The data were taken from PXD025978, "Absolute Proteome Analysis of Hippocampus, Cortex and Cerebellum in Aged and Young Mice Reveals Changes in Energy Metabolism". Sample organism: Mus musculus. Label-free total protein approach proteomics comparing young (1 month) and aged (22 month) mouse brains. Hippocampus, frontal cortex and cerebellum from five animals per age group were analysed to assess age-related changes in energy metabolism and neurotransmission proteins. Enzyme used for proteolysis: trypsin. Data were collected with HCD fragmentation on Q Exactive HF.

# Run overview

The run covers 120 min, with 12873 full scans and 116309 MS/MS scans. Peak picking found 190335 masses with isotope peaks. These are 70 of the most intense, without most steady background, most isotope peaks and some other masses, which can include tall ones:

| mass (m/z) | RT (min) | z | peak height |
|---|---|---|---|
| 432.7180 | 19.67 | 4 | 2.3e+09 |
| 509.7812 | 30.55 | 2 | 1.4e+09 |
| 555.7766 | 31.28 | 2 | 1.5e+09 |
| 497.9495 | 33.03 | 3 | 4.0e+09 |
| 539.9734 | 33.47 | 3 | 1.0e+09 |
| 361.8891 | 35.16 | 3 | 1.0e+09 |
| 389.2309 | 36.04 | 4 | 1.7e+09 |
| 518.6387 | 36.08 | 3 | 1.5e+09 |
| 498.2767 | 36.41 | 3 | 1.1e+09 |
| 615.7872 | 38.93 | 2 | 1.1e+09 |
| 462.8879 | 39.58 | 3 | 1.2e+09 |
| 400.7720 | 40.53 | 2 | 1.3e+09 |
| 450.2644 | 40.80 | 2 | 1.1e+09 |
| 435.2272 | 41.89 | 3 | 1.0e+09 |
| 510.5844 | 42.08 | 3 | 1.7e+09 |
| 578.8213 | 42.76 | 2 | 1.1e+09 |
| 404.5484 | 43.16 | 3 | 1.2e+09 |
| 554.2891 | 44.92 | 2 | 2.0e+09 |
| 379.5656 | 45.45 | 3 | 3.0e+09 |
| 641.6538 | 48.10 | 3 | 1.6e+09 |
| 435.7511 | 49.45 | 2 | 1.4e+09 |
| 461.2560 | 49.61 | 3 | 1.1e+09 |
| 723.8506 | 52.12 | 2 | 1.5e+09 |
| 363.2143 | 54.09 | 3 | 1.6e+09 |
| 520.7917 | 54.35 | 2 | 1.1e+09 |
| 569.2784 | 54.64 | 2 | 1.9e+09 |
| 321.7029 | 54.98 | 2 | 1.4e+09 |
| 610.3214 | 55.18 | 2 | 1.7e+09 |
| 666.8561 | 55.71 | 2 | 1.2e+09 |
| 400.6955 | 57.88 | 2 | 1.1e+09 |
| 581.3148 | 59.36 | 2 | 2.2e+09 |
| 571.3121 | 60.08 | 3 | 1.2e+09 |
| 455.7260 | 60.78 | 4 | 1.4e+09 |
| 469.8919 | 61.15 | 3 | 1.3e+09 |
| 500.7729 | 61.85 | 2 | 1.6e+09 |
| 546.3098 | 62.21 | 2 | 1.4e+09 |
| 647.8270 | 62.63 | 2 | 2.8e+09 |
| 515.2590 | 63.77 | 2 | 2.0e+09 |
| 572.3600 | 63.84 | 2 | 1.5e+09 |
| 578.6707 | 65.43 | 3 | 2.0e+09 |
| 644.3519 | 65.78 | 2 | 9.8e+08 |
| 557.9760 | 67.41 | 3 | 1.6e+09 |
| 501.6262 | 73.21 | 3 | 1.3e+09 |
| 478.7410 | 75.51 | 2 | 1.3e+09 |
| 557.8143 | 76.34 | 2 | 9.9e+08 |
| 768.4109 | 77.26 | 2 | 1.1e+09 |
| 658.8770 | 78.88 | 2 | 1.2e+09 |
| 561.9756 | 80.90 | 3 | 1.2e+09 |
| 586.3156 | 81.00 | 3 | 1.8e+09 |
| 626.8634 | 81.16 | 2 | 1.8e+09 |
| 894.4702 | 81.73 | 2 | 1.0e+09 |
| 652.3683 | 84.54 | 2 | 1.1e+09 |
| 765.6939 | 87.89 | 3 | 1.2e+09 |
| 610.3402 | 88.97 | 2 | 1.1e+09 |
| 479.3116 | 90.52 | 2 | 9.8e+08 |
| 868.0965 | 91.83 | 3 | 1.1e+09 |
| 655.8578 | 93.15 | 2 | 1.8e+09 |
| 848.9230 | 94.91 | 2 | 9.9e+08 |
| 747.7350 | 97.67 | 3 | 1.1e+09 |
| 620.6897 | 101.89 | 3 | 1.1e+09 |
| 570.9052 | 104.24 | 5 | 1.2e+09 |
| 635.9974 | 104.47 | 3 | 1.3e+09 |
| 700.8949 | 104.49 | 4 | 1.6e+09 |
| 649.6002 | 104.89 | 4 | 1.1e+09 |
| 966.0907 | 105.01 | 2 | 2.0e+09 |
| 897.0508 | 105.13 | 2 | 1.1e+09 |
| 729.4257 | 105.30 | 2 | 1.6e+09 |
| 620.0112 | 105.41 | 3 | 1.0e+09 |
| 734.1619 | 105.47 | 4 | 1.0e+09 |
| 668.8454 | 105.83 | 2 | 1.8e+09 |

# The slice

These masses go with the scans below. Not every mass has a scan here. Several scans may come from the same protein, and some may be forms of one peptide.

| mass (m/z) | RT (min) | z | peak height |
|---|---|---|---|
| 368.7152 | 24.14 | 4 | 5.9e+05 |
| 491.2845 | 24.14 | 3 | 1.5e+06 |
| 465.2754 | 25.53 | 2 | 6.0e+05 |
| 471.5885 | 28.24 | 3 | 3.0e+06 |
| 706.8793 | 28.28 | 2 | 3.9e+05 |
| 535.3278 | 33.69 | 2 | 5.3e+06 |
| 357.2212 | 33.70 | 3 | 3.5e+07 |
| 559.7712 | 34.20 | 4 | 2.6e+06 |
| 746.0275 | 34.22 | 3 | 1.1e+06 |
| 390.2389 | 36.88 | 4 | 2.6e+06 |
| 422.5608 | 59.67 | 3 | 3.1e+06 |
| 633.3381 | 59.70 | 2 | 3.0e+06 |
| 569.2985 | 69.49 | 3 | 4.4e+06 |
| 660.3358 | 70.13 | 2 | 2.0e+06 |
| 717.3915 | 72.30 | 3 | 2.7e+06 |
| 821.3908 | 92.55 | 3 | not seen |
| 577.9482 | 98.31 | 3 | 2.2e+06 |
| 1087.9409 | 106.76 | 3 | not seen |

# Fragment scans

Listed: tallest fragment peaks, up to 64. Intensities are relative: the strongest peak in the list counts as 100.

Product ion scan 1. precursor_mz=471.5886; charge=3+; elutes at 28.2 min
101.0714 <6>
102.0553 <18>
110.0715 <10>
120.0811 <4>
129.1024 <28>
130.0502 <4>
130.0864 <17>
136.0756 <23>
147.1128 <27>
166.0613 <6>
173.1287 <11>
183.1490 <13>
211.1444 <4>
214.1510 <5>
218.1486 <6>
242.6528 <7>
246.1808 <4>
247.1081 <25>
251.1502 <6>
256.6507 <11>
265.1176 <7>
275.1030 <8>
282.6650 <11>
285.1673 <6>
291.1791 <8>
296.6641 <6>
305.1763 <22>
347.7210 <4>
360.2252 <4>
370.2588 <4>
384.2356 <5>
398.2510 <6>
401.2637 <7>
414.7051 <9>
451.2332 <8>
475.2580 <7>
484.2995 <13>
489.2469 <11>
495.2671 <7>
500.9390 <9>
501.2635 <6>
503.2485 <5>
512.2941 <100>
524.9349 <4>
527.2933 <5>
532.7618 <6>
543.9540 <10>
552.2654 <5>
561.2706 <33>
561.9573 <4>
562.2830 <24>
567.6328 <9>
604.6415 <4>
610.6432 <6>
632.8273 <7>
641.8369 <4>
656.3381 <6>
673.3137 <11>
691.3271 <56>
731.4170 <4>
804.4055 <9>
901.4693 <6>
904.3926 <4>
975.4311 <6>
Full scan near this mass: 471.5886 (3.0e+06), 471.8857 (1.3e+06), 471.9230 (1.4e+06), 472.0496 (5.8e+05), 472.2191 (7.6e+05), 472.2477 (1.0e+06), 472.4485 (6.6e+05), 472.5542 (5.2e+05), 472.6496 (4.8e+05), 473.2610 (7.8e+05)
Potential peptides:
#1 VRAGQPLESDNVK (0.99)
Protein: TBC1 domain family member 24 (Tbc1d24, Q3UUG6)
Annotated peaks: b5 = 512.2941 | y6 = 691.3271 | y1-H2O = 129.1024 | y1 = 147.1128 | y5 = 562.2830 | b6²⁺ = 305.1763 | imm(E) = 102.0553 | y1-NH3 = 130.0864 | internal PL-CO = 183.1490 | a5 = 484.2995 | y6-H2O = 673.3137 | b5²⁺ = 256.6507 | y7 = 804.4055 | y8²⁺ = 451.2332 | b5-NH3 = 495.2671 | internal RAG = 285.1673 | y8 = 901.4693 | imm(Q) = 101.0714 | b6-NH3²⁺ = 296.6641 | b4 = 384.2356 | y3 = 360.2252 | b2-NH3²⁺ = 120.0811 | internal PL = 211.1444 | y2 = 246.1808

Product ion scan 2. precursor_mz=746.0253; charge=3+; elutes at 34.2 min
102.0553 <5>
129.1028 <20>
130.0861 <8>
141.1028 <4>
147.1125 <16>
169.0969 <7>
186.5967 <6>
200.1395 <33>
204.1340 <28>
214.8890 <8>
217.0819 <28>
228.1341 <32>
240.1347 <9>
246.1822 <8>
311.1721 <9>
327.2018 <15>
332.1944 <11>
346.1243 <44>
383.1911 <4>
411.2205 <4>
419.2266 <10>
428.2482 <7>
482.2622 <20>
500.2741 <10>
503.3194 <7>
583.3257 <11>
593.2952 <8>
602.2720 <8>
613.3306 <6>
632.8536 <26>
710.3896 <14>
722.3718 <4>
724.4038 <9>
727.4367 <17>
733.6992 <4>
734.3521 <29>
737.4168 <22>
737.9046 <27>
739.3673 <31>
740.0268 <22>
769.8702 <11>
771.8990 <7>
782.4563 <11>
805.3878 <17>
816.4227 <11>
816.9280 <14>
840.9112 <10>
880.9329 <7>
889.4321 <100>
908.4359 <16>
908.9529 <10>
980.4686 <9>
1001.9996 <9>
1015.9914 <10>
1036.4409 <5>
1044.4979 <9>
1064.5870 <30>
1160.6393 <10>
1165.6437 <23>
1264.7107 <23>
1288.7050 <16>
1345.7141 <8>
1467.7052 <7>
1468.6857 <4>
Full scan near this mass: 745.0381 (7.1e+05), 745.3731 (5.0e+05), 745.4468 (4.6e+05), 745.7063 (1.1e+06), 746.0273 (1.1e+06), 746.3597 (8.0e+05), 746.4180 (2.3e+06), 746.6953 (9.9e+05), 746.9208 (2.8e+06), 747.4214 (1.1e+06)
Potential peptides:
#1 TDELPAAAPADSAREHGSQAGGK (0.90)
Protein: Clustered mitochondria protein homolog (Cluh, A0A0R4J140)
Annotated peaks: y19²⁺ = 889.4321 | b3 = 346.1243 | y15²⁺ = 734.3521 | y2 = 204.1340 | b2 = 217.0819 | p-H2O³⁺ = 740.0268 | y1-H2O = 129.1028 | y17²⁺ = 805.3878 | y1 = 147.1125 | y4 = 332.1944 | y16²⁺ = 769.8702 | y18²⁺ = 840.9112 | internal PAAA = 311.1721 | internal PAA = 240.1347 | y1-NH3 = 130.0861 | y15 = 1467.7052 | imm(E) = 102.0553
Likely co-fragmented peptide: NIVTPRTPPPSQGK/2 at m/z 746.42, with b2 = 228.1341 | b3 = 327.2018 | y4 = 419.2266 | b4 = 428.2482 | y6 = 613.3306 | b7 = 782.4563 | y10 = 1064.5870 | b11 = 1160.6393 | b12 = 1288.7050 | b13 = 1345.7141

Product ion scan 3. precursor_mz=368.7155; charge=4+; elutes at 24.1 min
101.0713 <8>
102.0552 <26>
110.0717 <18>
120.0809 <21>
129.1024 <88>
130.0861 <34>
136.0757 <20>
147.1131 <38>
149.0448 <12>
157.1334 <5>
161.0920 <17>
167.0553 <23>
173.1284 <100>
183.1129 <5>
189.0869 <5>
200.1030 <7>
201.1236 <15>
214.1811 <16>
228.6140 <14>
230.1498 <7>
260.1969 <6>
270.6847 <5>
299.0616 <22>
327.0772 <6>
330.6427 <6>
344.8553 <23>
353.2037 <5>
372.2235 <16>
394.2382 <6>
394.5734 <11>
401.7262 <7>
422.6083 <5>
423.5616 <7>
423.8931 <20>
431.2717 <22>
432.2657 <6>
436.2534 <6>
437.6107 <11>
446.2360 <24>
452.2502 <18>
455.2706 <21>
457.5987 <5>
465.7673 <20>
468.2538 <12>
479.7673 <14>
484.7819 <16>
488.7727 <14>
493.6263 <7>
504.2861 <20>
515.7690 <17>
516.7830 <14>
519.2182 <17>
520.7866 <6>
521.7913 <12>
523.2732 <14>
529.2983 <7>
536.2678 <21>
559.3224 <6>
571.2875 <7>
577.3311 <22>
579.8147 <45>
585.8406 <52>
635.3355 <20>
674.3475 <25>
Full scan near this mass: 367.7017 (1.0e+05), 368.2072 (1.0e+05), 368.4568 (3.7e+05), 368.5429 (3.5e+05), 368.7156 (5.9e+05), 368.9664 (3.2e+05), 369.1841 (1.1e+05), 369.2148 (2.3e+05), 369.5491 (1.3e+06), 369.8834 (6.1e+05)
Potential peptides:
#1 TSLLRQNEVQRK (0.99)
Protein: UAP56-interacting factor (Fyttd1, Q91Z49)
Annotated peaks: y1-H2O = 129.1024 | y9²⁺ = 585.8406 | y1 = 147.1131 | y1-NH3 = 130.0861 | imm(E) = 102.0552 | y9-NH3²⁺ = 577.3311 | y3 = 431.2717 | a2 = 161.0920 | imm(Q) = 101.0713 | y8²⁺ = 529.2983 | y8-NH3²⁺ = 520.7866 | y11³⁺ = 457.5987 | y8³⁺ = 353.2037 | b2 = 189.0869

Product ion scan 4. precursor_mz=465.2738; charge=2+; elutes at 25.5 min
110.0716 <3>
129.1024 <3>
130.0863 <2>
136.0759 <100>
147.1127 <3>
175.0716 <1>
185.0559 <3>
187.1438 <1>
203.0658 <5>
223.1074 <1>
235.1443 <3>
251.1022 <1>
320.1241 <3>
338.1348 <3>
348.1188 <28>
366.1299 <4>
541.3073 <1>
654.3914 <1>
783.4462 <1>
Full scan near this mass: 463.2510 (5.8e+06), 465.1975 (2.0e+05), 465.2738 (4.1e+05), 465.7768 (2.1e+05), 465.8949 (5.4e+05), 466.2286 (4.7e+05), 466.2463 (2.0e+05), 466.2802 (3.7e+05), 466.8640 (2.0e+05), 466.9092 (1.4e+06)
Potential peptides: no peptide assigned

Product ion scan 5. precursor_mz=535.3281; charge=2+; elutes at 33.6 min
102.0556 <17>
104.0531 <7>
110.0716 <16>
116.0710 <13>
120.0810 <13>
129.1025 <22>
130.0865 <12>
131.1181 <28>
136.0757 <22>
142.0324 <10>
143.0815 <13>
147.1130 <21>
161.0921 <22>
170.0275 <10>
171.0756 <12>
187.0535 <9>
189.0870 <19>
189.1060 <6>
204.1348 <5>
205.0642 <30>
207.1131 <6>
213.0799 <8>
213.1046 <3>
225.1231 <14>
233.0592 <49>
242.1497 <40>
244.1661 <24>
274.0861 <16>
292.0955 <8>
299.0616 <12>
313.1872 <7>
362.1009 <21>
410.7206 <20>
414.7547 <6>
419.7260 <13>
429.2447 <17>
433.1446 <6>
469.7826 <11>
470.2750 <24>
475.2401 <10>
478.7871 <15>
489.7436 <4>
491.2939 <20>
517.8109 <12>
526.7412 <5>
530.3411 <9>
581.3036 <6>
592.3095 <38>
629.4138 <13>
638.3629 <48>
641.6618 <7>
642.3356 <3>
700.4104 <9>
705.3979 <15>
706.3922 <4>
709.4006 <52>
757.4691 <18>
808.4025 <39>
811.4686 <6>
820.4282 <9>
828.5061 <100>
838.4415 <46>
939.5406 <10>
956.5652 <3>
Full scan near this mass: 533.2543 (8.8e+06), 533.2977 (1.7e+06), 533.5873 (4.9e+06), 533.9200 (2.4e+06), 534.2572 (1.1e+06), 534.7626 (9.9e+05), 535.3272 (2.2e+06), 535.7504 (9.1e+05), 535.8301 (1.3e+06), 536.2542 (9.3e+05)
Potential peptides:
#1 LQAQVRIGGK (0.99)
Protein: Transcription factor BTF3 (Btf3, Q64152) (or a close relative)
Annotated peaks: y8 = 828.5061 | b2 = 242.1497 | y9-NH3²⁺ = 470.2750 | y1-H2O = 129.1025 | y1 = 147.1130 | y7 = 757.4691 | y9²⁺ = 478.7871 | b2-NH3 = 225.1231 | y6 = 629.4138 | y1-NH3 = 130.0865 | y9-NH3 = 939.5406 | y5 = 530.3411 | b3 = 313.1872 | y8²⁺ = 414.7547 | y2 = 204.1348 | y9 = 956.5652

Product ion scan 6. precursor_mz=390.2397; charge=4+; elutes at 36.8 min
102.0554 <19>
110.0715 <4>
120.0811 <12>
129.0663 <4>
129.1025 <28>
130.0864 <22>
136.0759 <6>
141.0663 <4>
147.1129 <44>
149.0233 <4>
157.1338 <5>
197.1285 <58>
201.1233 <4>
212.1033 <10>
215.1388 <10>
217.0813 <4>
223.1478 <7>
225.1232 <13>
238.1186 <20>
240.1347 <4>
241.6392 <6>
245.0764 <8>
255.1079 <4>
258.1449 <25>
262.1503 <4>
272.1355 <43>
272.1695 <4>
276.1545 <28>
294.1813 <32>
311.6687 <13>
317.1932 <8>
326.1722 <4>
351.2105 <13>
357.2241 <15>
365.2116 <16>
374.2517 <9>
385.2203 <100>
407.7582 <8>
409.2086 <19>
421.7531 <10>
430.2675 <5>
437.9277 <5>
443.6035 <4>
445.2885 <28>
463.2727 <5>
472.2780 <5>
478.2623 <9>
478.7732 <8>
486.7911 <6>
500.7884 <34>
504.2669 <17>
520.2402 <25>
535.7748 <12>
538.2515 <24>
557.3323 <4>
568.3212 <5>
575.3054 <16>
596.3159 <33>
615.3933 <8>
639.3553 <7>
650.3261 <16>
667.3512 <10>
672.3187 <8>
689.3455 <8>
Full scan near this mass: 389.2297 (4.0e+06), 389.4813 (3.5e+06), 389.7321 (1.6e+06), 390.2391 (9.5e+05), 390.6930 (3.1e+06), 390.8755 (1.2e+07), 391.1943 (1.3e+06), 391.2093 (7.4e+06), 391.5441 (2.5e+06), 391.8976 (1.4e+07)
Potential peptides:
#1 RRPYGVITGLAARK (0.99)
Protein: UAP56-interacting factor (Fyttd1, Q91Z49)
Annotated peaks: y1 = 147.1129 | b9²⁺ = 500.7884 | y1-H2O = 129.1025 | y4 = 445.2885 | y1-NH3 = 130.0864 | b6²⁺ = 365.2116 | y3-NH3 = 357.2241 | b7²⁺ = 421.7531 | y3 = 374.2517 | y6 = 615.3933 | y4²⁺ = 223.1478 | imm(Y) = 136.0759 | b8²⁺ = 472.2780 | b8-H2O²⁺ = 463.2727 | b10²⁺ = 557.3323

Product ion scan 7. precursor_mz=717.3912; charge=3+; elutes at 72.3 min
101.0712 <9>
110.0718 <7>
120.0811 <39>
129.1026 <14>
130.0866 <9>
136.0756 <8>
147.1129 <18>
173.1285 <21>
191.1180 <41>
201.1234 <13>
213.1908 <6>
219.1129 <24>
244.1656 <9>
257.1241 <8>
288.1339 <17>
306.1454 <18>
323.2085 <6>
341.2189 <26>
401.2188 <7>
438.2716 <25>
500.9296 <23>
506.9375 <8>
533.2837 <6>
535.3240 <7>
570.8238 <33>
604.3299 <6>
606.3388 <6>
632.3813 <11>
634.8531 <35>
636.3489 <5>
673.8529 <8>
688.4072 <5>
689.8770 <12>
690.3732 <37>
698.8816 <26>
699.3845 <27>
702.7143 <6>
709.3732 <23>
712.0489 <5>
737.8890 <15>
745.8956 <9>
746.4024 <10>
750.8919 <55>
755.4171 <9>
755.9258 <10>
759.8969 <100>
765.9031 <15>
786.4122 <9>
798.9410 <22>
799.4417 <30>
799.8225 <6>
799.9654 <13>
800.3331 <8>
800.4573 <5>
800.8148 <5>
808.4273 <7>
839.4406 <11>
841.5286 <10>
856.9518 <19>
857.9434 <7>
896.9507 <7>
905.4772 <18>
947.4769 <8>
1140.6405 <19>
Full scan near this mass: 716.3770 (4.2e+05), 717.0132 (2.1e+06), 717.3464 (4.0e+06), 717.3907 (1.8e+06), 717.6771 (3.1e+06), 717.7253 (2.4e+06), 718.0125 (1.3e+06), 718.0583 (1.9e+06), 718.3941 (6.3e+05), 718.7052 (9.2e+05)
Potential peptides:
#1 [Acetyl]-MNRFGTRLVGATATPPPPPK (0.90)
Protein: UAP56-interacting factor (Fyttd1, Q91Z49)
Annotated peaks: b14²⁺ = 759.8969 | b14-H2O²⁺ = 750.8919 | imm(F) = 120.0811 | y3 = 341.2189 | y4 = 438.2716 | b13²⁺ = 709.3732 | b16²⁺ = 856.9518 | b17²⁺ = 905.4772 | internal FGT = 306.1454 | y1 = 147.1129 | internal FGT-H2O = 288.1339 | y1-H2O = 129.1026 | y6 = 632.3813 | y2 = 244.1656 | y1-NH3 = 130.0866 | b12²⁺ = 673.8529 | b15²⁺ = 808.4273 | y5 = 535.3240 | y3-H2O = 323.2085

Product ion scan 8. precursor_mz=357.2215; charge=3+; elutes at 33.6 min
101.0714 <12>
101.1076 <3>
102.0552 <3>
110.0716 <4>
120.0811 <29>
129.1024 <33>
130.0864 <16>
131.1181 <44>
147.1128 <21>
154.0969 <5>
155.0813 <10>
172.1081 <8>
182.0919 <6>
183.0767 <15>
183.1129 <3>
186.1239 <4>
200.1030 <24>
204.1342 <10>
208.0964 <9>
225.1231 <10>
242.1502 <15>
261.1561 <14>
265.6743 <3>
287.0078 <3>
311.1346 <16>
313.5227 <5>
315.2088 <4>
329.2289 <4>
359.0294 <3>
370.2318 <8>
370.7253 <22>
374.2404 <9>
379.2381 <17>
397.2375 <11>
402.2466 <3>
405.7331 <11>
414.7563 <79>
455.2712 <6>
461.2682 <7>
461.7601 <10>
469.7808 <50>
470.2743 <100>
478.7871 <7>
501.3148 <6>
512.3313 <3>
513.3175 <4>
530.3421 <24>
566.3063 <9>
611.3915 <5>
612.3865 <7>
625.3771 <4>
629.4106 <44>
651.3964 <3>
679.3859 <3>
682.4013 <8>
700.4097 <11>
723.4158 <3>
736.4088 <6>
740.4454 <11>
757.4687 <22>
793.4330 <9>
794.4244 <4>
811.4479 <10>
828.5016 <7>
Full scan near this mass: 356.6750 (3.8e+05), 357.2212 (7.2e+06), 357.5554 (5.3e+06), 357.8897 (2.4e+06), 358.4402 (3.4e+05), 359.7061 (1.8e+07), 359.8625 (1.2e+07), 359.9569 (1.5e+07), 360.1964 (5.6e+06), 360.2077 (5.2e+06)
Same neutral mass as scan 5, at another charge and at about the same time. Shared peaks include scan 5's y1, y2, y5, y6, y7, y8, y8²⁺ and y9²⁺.
Potential peptides:
#1 LQAQVRIGGK (0.99)
Protein: Transcription factor BTF3 (Btf3, Q64152) (or a close relative)
Annotated peaks: y9-NH3²⁺ = 470.2743 | y8²⁺ = 414.7563 | y6 = 629.4106 | y1-H2O = 129.1024 | y5 = 530.3421 | internal QA = 200.1030 | y7 = 757.4687 | y7-NH3²⁺ = 370.7253 | y1 = 147.1128 | y7²⁺ = 379.2381 | y1-NH3 = 130.0864 | b2 = 242.1502 | y3 = 261.1561 | imm(Q) = 101.0714 | y7-NH3 = 740.4454 | b2-NH3 = 225.1231 | y2 = 204.1342 | y4 = 374.2404 | internal QA-CO = 172.1081 | y9²⁺ = 478.7871 | y8 = 828.5016 | y6-NH3 = 612.3865 | internal AQVR = 455.2712 | y5-NH3 = 513.3175 | y6²⁺ = 315.2088 | y2-H2O = 186.1239 | y5²⁺ = 265.6743 | b6-NH3 = 679.3859 | imm(K) = 101.1076

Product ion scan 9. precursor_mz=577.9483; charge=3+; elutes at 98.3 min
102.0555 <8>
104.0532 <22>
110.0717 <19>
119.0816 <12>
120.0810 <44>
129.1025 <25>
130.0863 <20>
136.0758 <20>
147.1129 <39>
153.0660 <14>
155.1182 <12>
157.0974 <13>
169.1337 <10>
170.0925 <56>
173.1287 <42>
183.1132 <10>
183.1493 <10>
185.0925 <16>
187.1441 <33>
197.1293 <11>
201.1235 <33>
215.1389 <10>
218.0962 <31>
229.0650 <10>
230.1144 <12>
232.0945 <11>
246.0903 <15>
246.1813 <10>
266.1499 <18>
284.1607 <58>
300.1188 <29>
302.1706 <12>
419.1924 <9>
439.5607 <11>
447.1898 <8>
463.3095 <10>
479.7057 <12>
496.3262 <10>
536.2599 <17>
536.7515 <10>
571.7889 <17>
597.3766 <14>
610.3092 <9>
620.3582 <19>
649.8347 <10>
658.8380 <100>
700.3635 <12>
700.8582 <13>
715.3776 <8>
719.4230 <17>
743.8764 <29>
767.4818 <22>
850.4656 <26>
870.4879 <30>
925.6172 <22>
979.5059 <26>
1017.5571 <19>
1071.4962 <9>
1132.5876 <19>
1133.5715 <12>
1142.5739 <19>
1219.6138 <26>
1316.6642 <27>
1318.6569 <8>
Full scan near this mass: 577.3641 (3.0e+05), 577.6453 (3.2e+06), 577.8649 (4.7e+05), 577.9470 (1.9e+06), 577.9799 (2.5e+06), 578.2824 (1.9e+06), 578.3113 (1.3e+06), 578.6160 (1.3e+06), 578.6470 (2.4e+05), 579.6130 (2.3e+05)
Potential peptides:
#1 NMSGSLYEMVSRVMK (0.99)
Protein: FACT complex subunit SSRP1 (Ssrp1, Q08943)
Annotated peaks: y1 = 147.1129 | a2 = 218.0962 | y13²⁺ = 743.8764 | y7 = 850.4656 | y8 = 979.5059 | y1-H2O = 129.1025 | imm(M) = 104.0532 | imm(Y) = 136.0758 | y1-NH3 = 130.0863 | y5 = 620.3582 | y9 = 1142.5739 | y6 = 719.4230 | y9²⁺ = 571.7889 | b2 = 246.0903 | y12²⁺ = 700.3635 | y5-NH3²⁺ = 302.1706 | internal SGS = 232.0945 | b2-NH3 = 229.0650 | internal EMVS = 447.1898 | imm(E) = 102.0555
Likely co-fragmented peptide: LSTLPSDFCGLTHLVK/3 at m/z 577.64, with b2 = 201.1235 | y2 = 246.1813 | y4 = 496.3262 | y5 = 597.3766 | y7 = 767.4818 | y8 = 870.4879 | y9 = 1017.5571 | y10 = 1132.5876 | y11 = 1219.6138 | y12 = 1316.6642

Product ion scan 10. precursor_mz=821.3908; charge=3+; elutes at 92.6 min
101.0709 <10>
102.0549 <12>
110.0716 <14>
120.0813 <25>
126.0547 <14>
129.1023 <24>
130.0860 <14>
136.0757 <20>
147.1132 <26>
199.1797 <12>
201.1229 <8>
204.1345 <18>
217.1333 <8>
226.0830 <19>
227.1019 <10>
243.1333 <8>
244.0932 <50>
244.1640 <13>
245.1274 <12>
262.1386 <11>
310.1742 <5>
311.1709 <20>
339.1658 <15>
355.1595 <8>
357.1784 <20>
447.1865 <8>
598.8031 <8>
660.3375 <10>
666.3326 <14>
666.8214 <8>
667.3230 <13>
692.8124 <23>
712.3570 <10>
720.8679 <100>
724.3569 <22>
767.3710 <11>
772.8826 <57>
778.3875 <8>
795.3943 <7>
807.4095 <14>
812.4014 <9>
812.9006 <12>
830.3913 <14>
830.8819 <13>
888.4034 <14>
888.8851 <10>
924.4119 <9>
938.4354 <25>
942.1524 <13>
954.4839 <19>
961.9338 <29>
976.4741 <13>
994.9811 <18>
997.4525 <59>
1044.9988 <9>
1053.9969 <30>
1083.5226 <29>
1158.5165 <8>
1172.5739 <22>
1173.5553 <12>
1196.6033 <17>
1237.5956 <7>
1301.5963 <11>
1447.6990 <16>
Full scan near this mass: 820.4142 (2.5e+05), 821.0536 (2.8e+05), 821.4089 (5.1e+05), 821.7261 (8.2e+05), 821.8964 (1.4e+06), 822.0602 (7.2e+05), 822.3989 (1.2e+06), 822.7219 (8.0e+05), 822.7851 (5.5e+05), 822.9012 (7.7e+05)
Potential peptides: unknown
A peptide near this m/z would explain some peaks: SDPFLEFFRQGDGK/2 at m/z 821.90, with y1 = 147.1132 | y2 = 204.1345 | b4 = 447.1865 | y6 = 660.3375 | y7 = 807.4095 | y8 = 954.4839 | y9 = 1083.5226 | y10 = 1196.6033

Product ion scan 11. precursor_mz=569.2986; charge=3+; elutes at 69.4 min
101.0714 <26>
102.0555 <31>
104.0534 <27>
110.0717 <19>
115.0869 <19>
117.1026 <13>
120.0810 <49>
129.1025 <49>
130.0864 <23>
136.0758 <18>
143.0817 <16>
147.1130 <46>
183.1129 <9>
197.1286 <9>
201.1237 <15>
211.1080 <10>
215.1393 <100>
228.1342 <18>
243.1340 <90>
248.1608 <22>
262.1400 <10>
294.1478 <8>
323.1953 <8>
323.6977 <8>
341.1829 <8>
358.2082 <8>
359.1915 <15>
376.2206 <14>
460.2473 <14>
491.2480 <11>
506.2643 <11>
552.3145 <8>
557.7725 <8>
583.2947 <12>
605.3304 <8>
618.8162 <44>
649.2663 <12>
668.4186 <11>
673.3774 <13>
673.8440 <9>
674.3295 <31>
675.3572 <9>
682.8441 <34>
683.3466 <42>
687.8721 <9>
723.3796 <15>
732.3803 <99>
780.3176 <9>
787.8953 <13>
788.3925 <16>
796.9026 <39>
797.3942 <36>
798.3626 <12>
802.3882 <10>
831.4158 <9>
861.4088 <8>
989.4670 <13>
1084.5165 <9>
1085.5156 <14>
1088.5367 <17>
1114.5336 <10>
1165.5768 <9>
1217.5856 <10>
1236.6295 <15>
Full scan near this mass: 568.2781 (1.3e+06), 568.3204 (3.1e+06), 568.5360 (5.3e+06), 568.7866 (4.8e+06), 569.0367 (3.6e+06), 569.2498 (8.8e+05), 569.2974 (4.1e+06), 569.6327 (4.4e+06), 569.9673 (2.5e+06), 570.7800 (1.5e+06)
Potential peptides:
#1 LEVQAFERIEDQTK (0.99)
Protein: Calsequestrin-2 (Casq2, O09161)
Annotated peaks: a2 = 215.1393 | y12²⁺ = 732.3803 | b2 = 243.1340 | imm(F) = 120.0810 | y1-H2O = 129.1025 | y1 = 147.1130 | y10²⁺ = 618.8162 | y11²⁺ iso1 = 683.3466 | y13²⁺ = 796.9026 | y11²⁺ = 682.8441 | y11-NH3²⁺ = 674.3295 | imm(E) = 102.0555 | imm(Q) = 101.0714 | y1-NH3 = 130.0864 | y2 = 248.1608 | internal VQ = 228.1342 | y13-NH3²⁺ = 788.3925 | y10 = 1236.6295 | y12-H2O²⁺ = 723.3796 | y3-NH3 = 359.1915 | y3 = 376.2206 | y13-H2O²⁺ = 787.8953 | y9²⁺ = 583.2947 | y4 = 491.2480 | y11-H2O²⁺ = 673.8440 | y9 = 1165.5768 | y3-H2O = 358.2082

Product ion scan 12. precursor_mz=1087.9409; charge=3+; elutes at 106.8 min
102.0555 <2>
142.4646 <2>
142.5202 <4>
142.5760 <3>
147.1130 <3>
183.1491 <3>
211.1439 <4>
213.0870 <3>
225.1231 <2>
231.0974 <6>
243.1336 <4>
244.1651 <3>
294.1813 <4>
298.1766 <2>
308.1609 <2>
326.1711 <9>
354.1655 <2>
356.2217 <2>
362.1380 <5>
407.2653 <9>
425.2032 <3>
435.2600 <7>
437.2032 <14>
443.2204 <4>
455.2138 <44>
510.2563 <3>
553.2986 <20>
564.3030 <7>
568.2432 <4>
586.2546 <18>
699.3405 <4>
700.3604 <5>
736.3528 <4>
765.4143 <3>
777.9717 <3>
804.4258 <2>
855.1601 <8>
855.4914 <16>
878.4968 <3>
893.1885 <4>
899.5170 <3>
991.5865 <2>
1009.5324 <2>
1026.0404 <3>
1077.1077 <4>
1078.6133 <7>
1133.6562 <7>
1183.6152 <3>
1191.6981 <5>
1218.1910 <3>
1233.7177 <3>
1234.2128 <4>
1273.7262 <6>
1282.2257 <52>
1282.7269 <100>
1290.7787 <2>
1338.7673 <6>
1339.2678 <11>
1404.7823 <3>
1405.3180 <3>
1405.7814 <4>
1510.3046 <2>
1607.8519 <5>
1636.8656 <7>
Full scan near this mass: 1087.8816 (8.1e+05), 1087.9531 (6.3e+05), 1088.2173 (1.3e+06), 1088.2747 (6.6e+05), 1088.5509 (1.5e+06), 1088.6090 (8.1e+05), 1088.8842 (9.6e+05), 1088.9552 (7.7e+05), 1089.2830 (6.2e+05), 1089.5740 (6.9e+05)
Potential peptides:
#1 [Gln->pyro-Glu]-QLTEMLPSILNQLGADSLTSLRRLAEALPK (0.90)
Protein: Transcription factor BTF3 (Btf3, Q64152)
Annotated peaks: y24²⁺ iso1 = 1282.7269 | y24²⁺ = 1282.2257 | b4 = 455.2138 | b5 = 586.2546 | b4-H2O = 437.2032 | y25²⁺ iso1 = 1339.2678 | b3 = 326.1711 | y21²⁺ = 1133.6562 | y25²⁺ = 1338.7673 | y24-NH3²⁺ = 1273.7262 | internal TEM = 362.1380 | y23²⁺ iso1 = 1234.2128 | b6 = 699.3405 | y20²⁺ = 1077.1077 | b5-H2O = 568.2432 | y14²⁺ = 777.9717 | y2 = 244.1651 | y1 = 147.1130 | y17²⁺ = 899.5170 | y23²⁺ = 1233.7177 | b3-H2O = 308.1609 | b2 = 225.1231 | a3 = 298.1766 | imm(E) = 102.0555

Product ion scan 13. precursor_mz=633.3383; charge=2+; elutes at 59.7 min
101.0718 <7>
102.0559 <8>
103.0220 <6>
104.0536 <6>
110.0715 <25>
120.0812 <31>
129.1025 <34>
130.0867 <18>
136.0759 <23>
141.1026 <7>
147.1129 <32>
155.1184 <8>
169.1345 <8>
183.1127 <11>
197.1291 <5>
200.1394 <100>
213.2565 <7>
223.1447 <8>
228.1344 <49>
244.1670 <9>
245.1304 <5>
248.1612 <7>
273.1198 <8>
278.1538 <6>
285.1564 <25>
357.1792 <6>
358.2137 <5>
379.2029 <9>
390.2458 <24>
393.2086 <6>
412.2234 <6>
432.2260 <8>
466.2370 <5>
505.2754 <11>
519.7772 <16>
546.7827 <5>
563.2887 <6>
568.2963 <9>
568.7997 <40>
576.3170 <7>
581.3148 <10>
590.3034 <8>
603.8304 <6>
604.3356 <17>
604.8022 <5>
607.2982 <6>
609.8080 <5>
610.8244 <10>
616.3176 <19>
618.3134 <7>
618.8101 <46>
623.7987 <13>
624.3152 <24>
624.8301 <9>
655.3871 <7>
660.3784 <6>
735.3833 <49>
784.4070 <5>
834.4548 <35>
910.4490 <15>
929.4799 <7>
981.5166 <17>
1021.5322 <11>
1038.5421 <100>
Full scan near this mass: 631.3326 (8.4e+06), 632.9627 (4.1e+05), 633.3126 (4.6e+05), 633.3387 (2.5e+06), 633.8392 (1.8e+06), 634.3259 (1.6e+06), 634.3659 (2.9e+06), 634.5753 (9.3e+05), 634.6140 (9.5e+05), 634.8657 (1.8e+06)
Potential peptides:
#1 NIGFVMVDSRK (0.99)
Protein: Calsequestrin-2 (Casq2, O09161)
Annotated peaks: y9 = 1038.5421 | a2 = 200.1394 | b2 = 228.1344 | y6 = 735.3833 | y7 = 834.4548 | y1-H2O = 129.1025 | y1 = 147.1129 | imm(F) = 120.0812 | b3 = 285.1564 | y3 = 390.2458 | y1-NH3 = 130.0867 | y5 = 604.3356 | y8 = 981.5166 | y9²⁺ = 519.7772 | y4 = 505.2754 | p-NH3²⁺ = 624.8301 | b4 = 432.2260 | y10²⁺ = 576.3170 | imm(M) = 104.0536

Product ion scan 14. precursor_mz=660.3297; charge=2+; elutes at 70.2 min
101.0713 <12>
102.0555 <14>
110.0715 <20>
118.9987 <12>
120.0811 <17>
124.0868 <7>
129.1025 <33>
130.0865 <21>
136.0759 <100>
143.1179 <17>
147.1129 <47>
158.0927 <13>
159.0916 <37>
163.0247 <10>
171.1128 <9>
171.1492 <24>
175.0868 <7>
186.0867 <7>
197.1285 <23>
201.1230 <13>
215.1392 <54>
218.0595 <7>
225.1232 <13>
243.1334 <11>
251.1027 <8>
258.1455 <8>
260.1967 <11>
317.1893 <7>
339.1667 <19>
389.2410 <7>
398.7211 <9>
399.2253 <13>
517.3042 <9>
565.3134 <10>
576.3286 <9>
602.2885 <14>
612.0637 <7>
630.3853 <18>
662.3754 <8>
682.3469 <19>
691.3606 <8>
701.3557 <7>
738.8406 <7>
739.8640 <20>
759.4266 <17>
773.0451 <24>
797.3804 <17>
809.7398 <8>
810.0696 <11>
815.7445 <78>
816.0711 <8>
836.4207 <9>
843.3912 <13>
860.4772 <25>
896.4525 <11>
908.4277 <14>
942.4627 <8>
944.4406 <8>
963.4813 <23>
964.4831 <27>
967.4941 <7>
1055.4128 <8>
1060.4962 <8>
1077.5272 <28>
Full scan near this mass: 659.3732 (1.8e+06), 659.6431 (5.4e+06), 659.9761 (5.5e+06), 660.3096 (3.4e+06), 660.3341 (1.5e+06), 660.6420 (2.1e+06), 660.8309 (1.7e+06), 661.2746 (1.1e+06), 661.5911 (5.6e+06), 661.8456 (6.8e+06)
Potential peptides:
#1 ELNCTELQELK (0.99)
Protein: TBC1 domain family member 24 (Tbc1d24, Q3UUG6)
Annotated peaks: a2 = 215.1392 | y1 = 147.1129 | y1-H2O = 129.1025 | y9 = 1077.5272 | y8 iso1 = 964.4831 | y7 = 860.4772 | y8 = 963.4813 | y1-NH3 = 130.0865 | b3-H2O = 339.1667 | y5 = 630.3853 | y6 = 759.4266 | a1 = 102.0555 | b2-H2O = 225.1232 | imm(Q) = 101.0713 | b2 = 243.1334 | y2 = 260.1967 | y4 = 517.3042 | y9-NH3 = 1060.4962 | y3 = 389.2410

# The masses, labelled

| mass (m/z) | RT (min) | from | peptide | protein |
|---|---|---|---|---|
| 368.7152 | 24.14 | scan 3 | TSLLRQNEVQRK | Fyttd1 |
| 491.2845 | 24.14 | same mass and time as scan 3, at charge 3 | TSLLRQNEVQRK | Fyttd1 |
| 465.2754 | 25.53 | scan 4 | not assigned | - |
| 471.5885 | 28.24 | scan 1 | VRAGQPLESDNVK | Tbc1d24 |
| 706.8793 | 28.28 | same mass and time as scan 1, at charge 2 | VRAGQPLESDNVK | Tbc1d24 |
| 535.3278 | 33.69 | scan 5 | LQAQVRIGGK | Btf3 (or a close relative) |
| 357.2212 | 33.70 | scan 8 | LQAQVRIGGK | Btf3 (or a close relative) |
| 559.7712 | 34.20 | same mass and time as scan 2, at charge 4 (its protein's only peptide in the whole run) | TDELPAAAPADSAREHGSQAGGK | Cluh (rests on one peptide) |
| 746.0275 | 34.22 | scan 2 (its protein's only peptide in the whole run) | TDELPAAAPADSAREHGSQAGGK | Cluh (rests on one peptide) |
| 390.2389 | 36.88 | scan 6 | RRPYGVITGLAARK | Fyttd1 |
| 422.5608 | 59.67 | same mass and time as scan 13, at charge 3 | NIGFVMVDSRK | Casq2 |
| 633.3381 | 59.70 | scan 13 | NIGFVMVDSRK | Casq2 |
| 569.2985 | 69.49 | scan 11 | LEVQAFERIEDQTK | Casq2 |
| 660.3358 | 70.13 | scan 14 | ELNCTELQELK | Tbc1d24 |
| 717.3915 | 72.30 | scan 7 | [Acetyl]-MNRFGTRLVGATATPPPPPK | Fyttd1 |
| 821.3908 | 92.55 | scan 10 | not assigned | - |
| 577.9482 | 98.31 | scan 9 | NMSGSLYEMVSRVMK | Ssrp1 |
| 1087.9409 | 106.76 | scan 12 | [Gln->pyro-Glu]-QLTEMLPSILNQLGADSLTSLRRLAEALPK | Btf3 |

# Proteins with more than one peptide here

- Scans 1 and 14: 2 peptides of TBC1 domain family member 24 (Tbc1d24, Q3UUG6). These scans cover residues 26-36 and 254-266 of its 561 residues.
- Scans 3, 6 and 7: 3 peptides of UAP56-interacting factor (Fyttd1, Q91Z49). These scans cover residues 1-20, 95-108 and 140-151 of its 317 residues.
- Scans 5, 8 and 12: 2 peptides of Transcription factor BTF3 (Btf3, Q64152). These scans cover residues 56-65 and 140-169 of its 204 residues. 1 of the peptides could also come from a close relative.
- Scans 11 and 13: 2 peptides of Calsequestrin-2 (Casq2, O09161). These scans cover residues 88-98 and 153-166 of its 415 residues.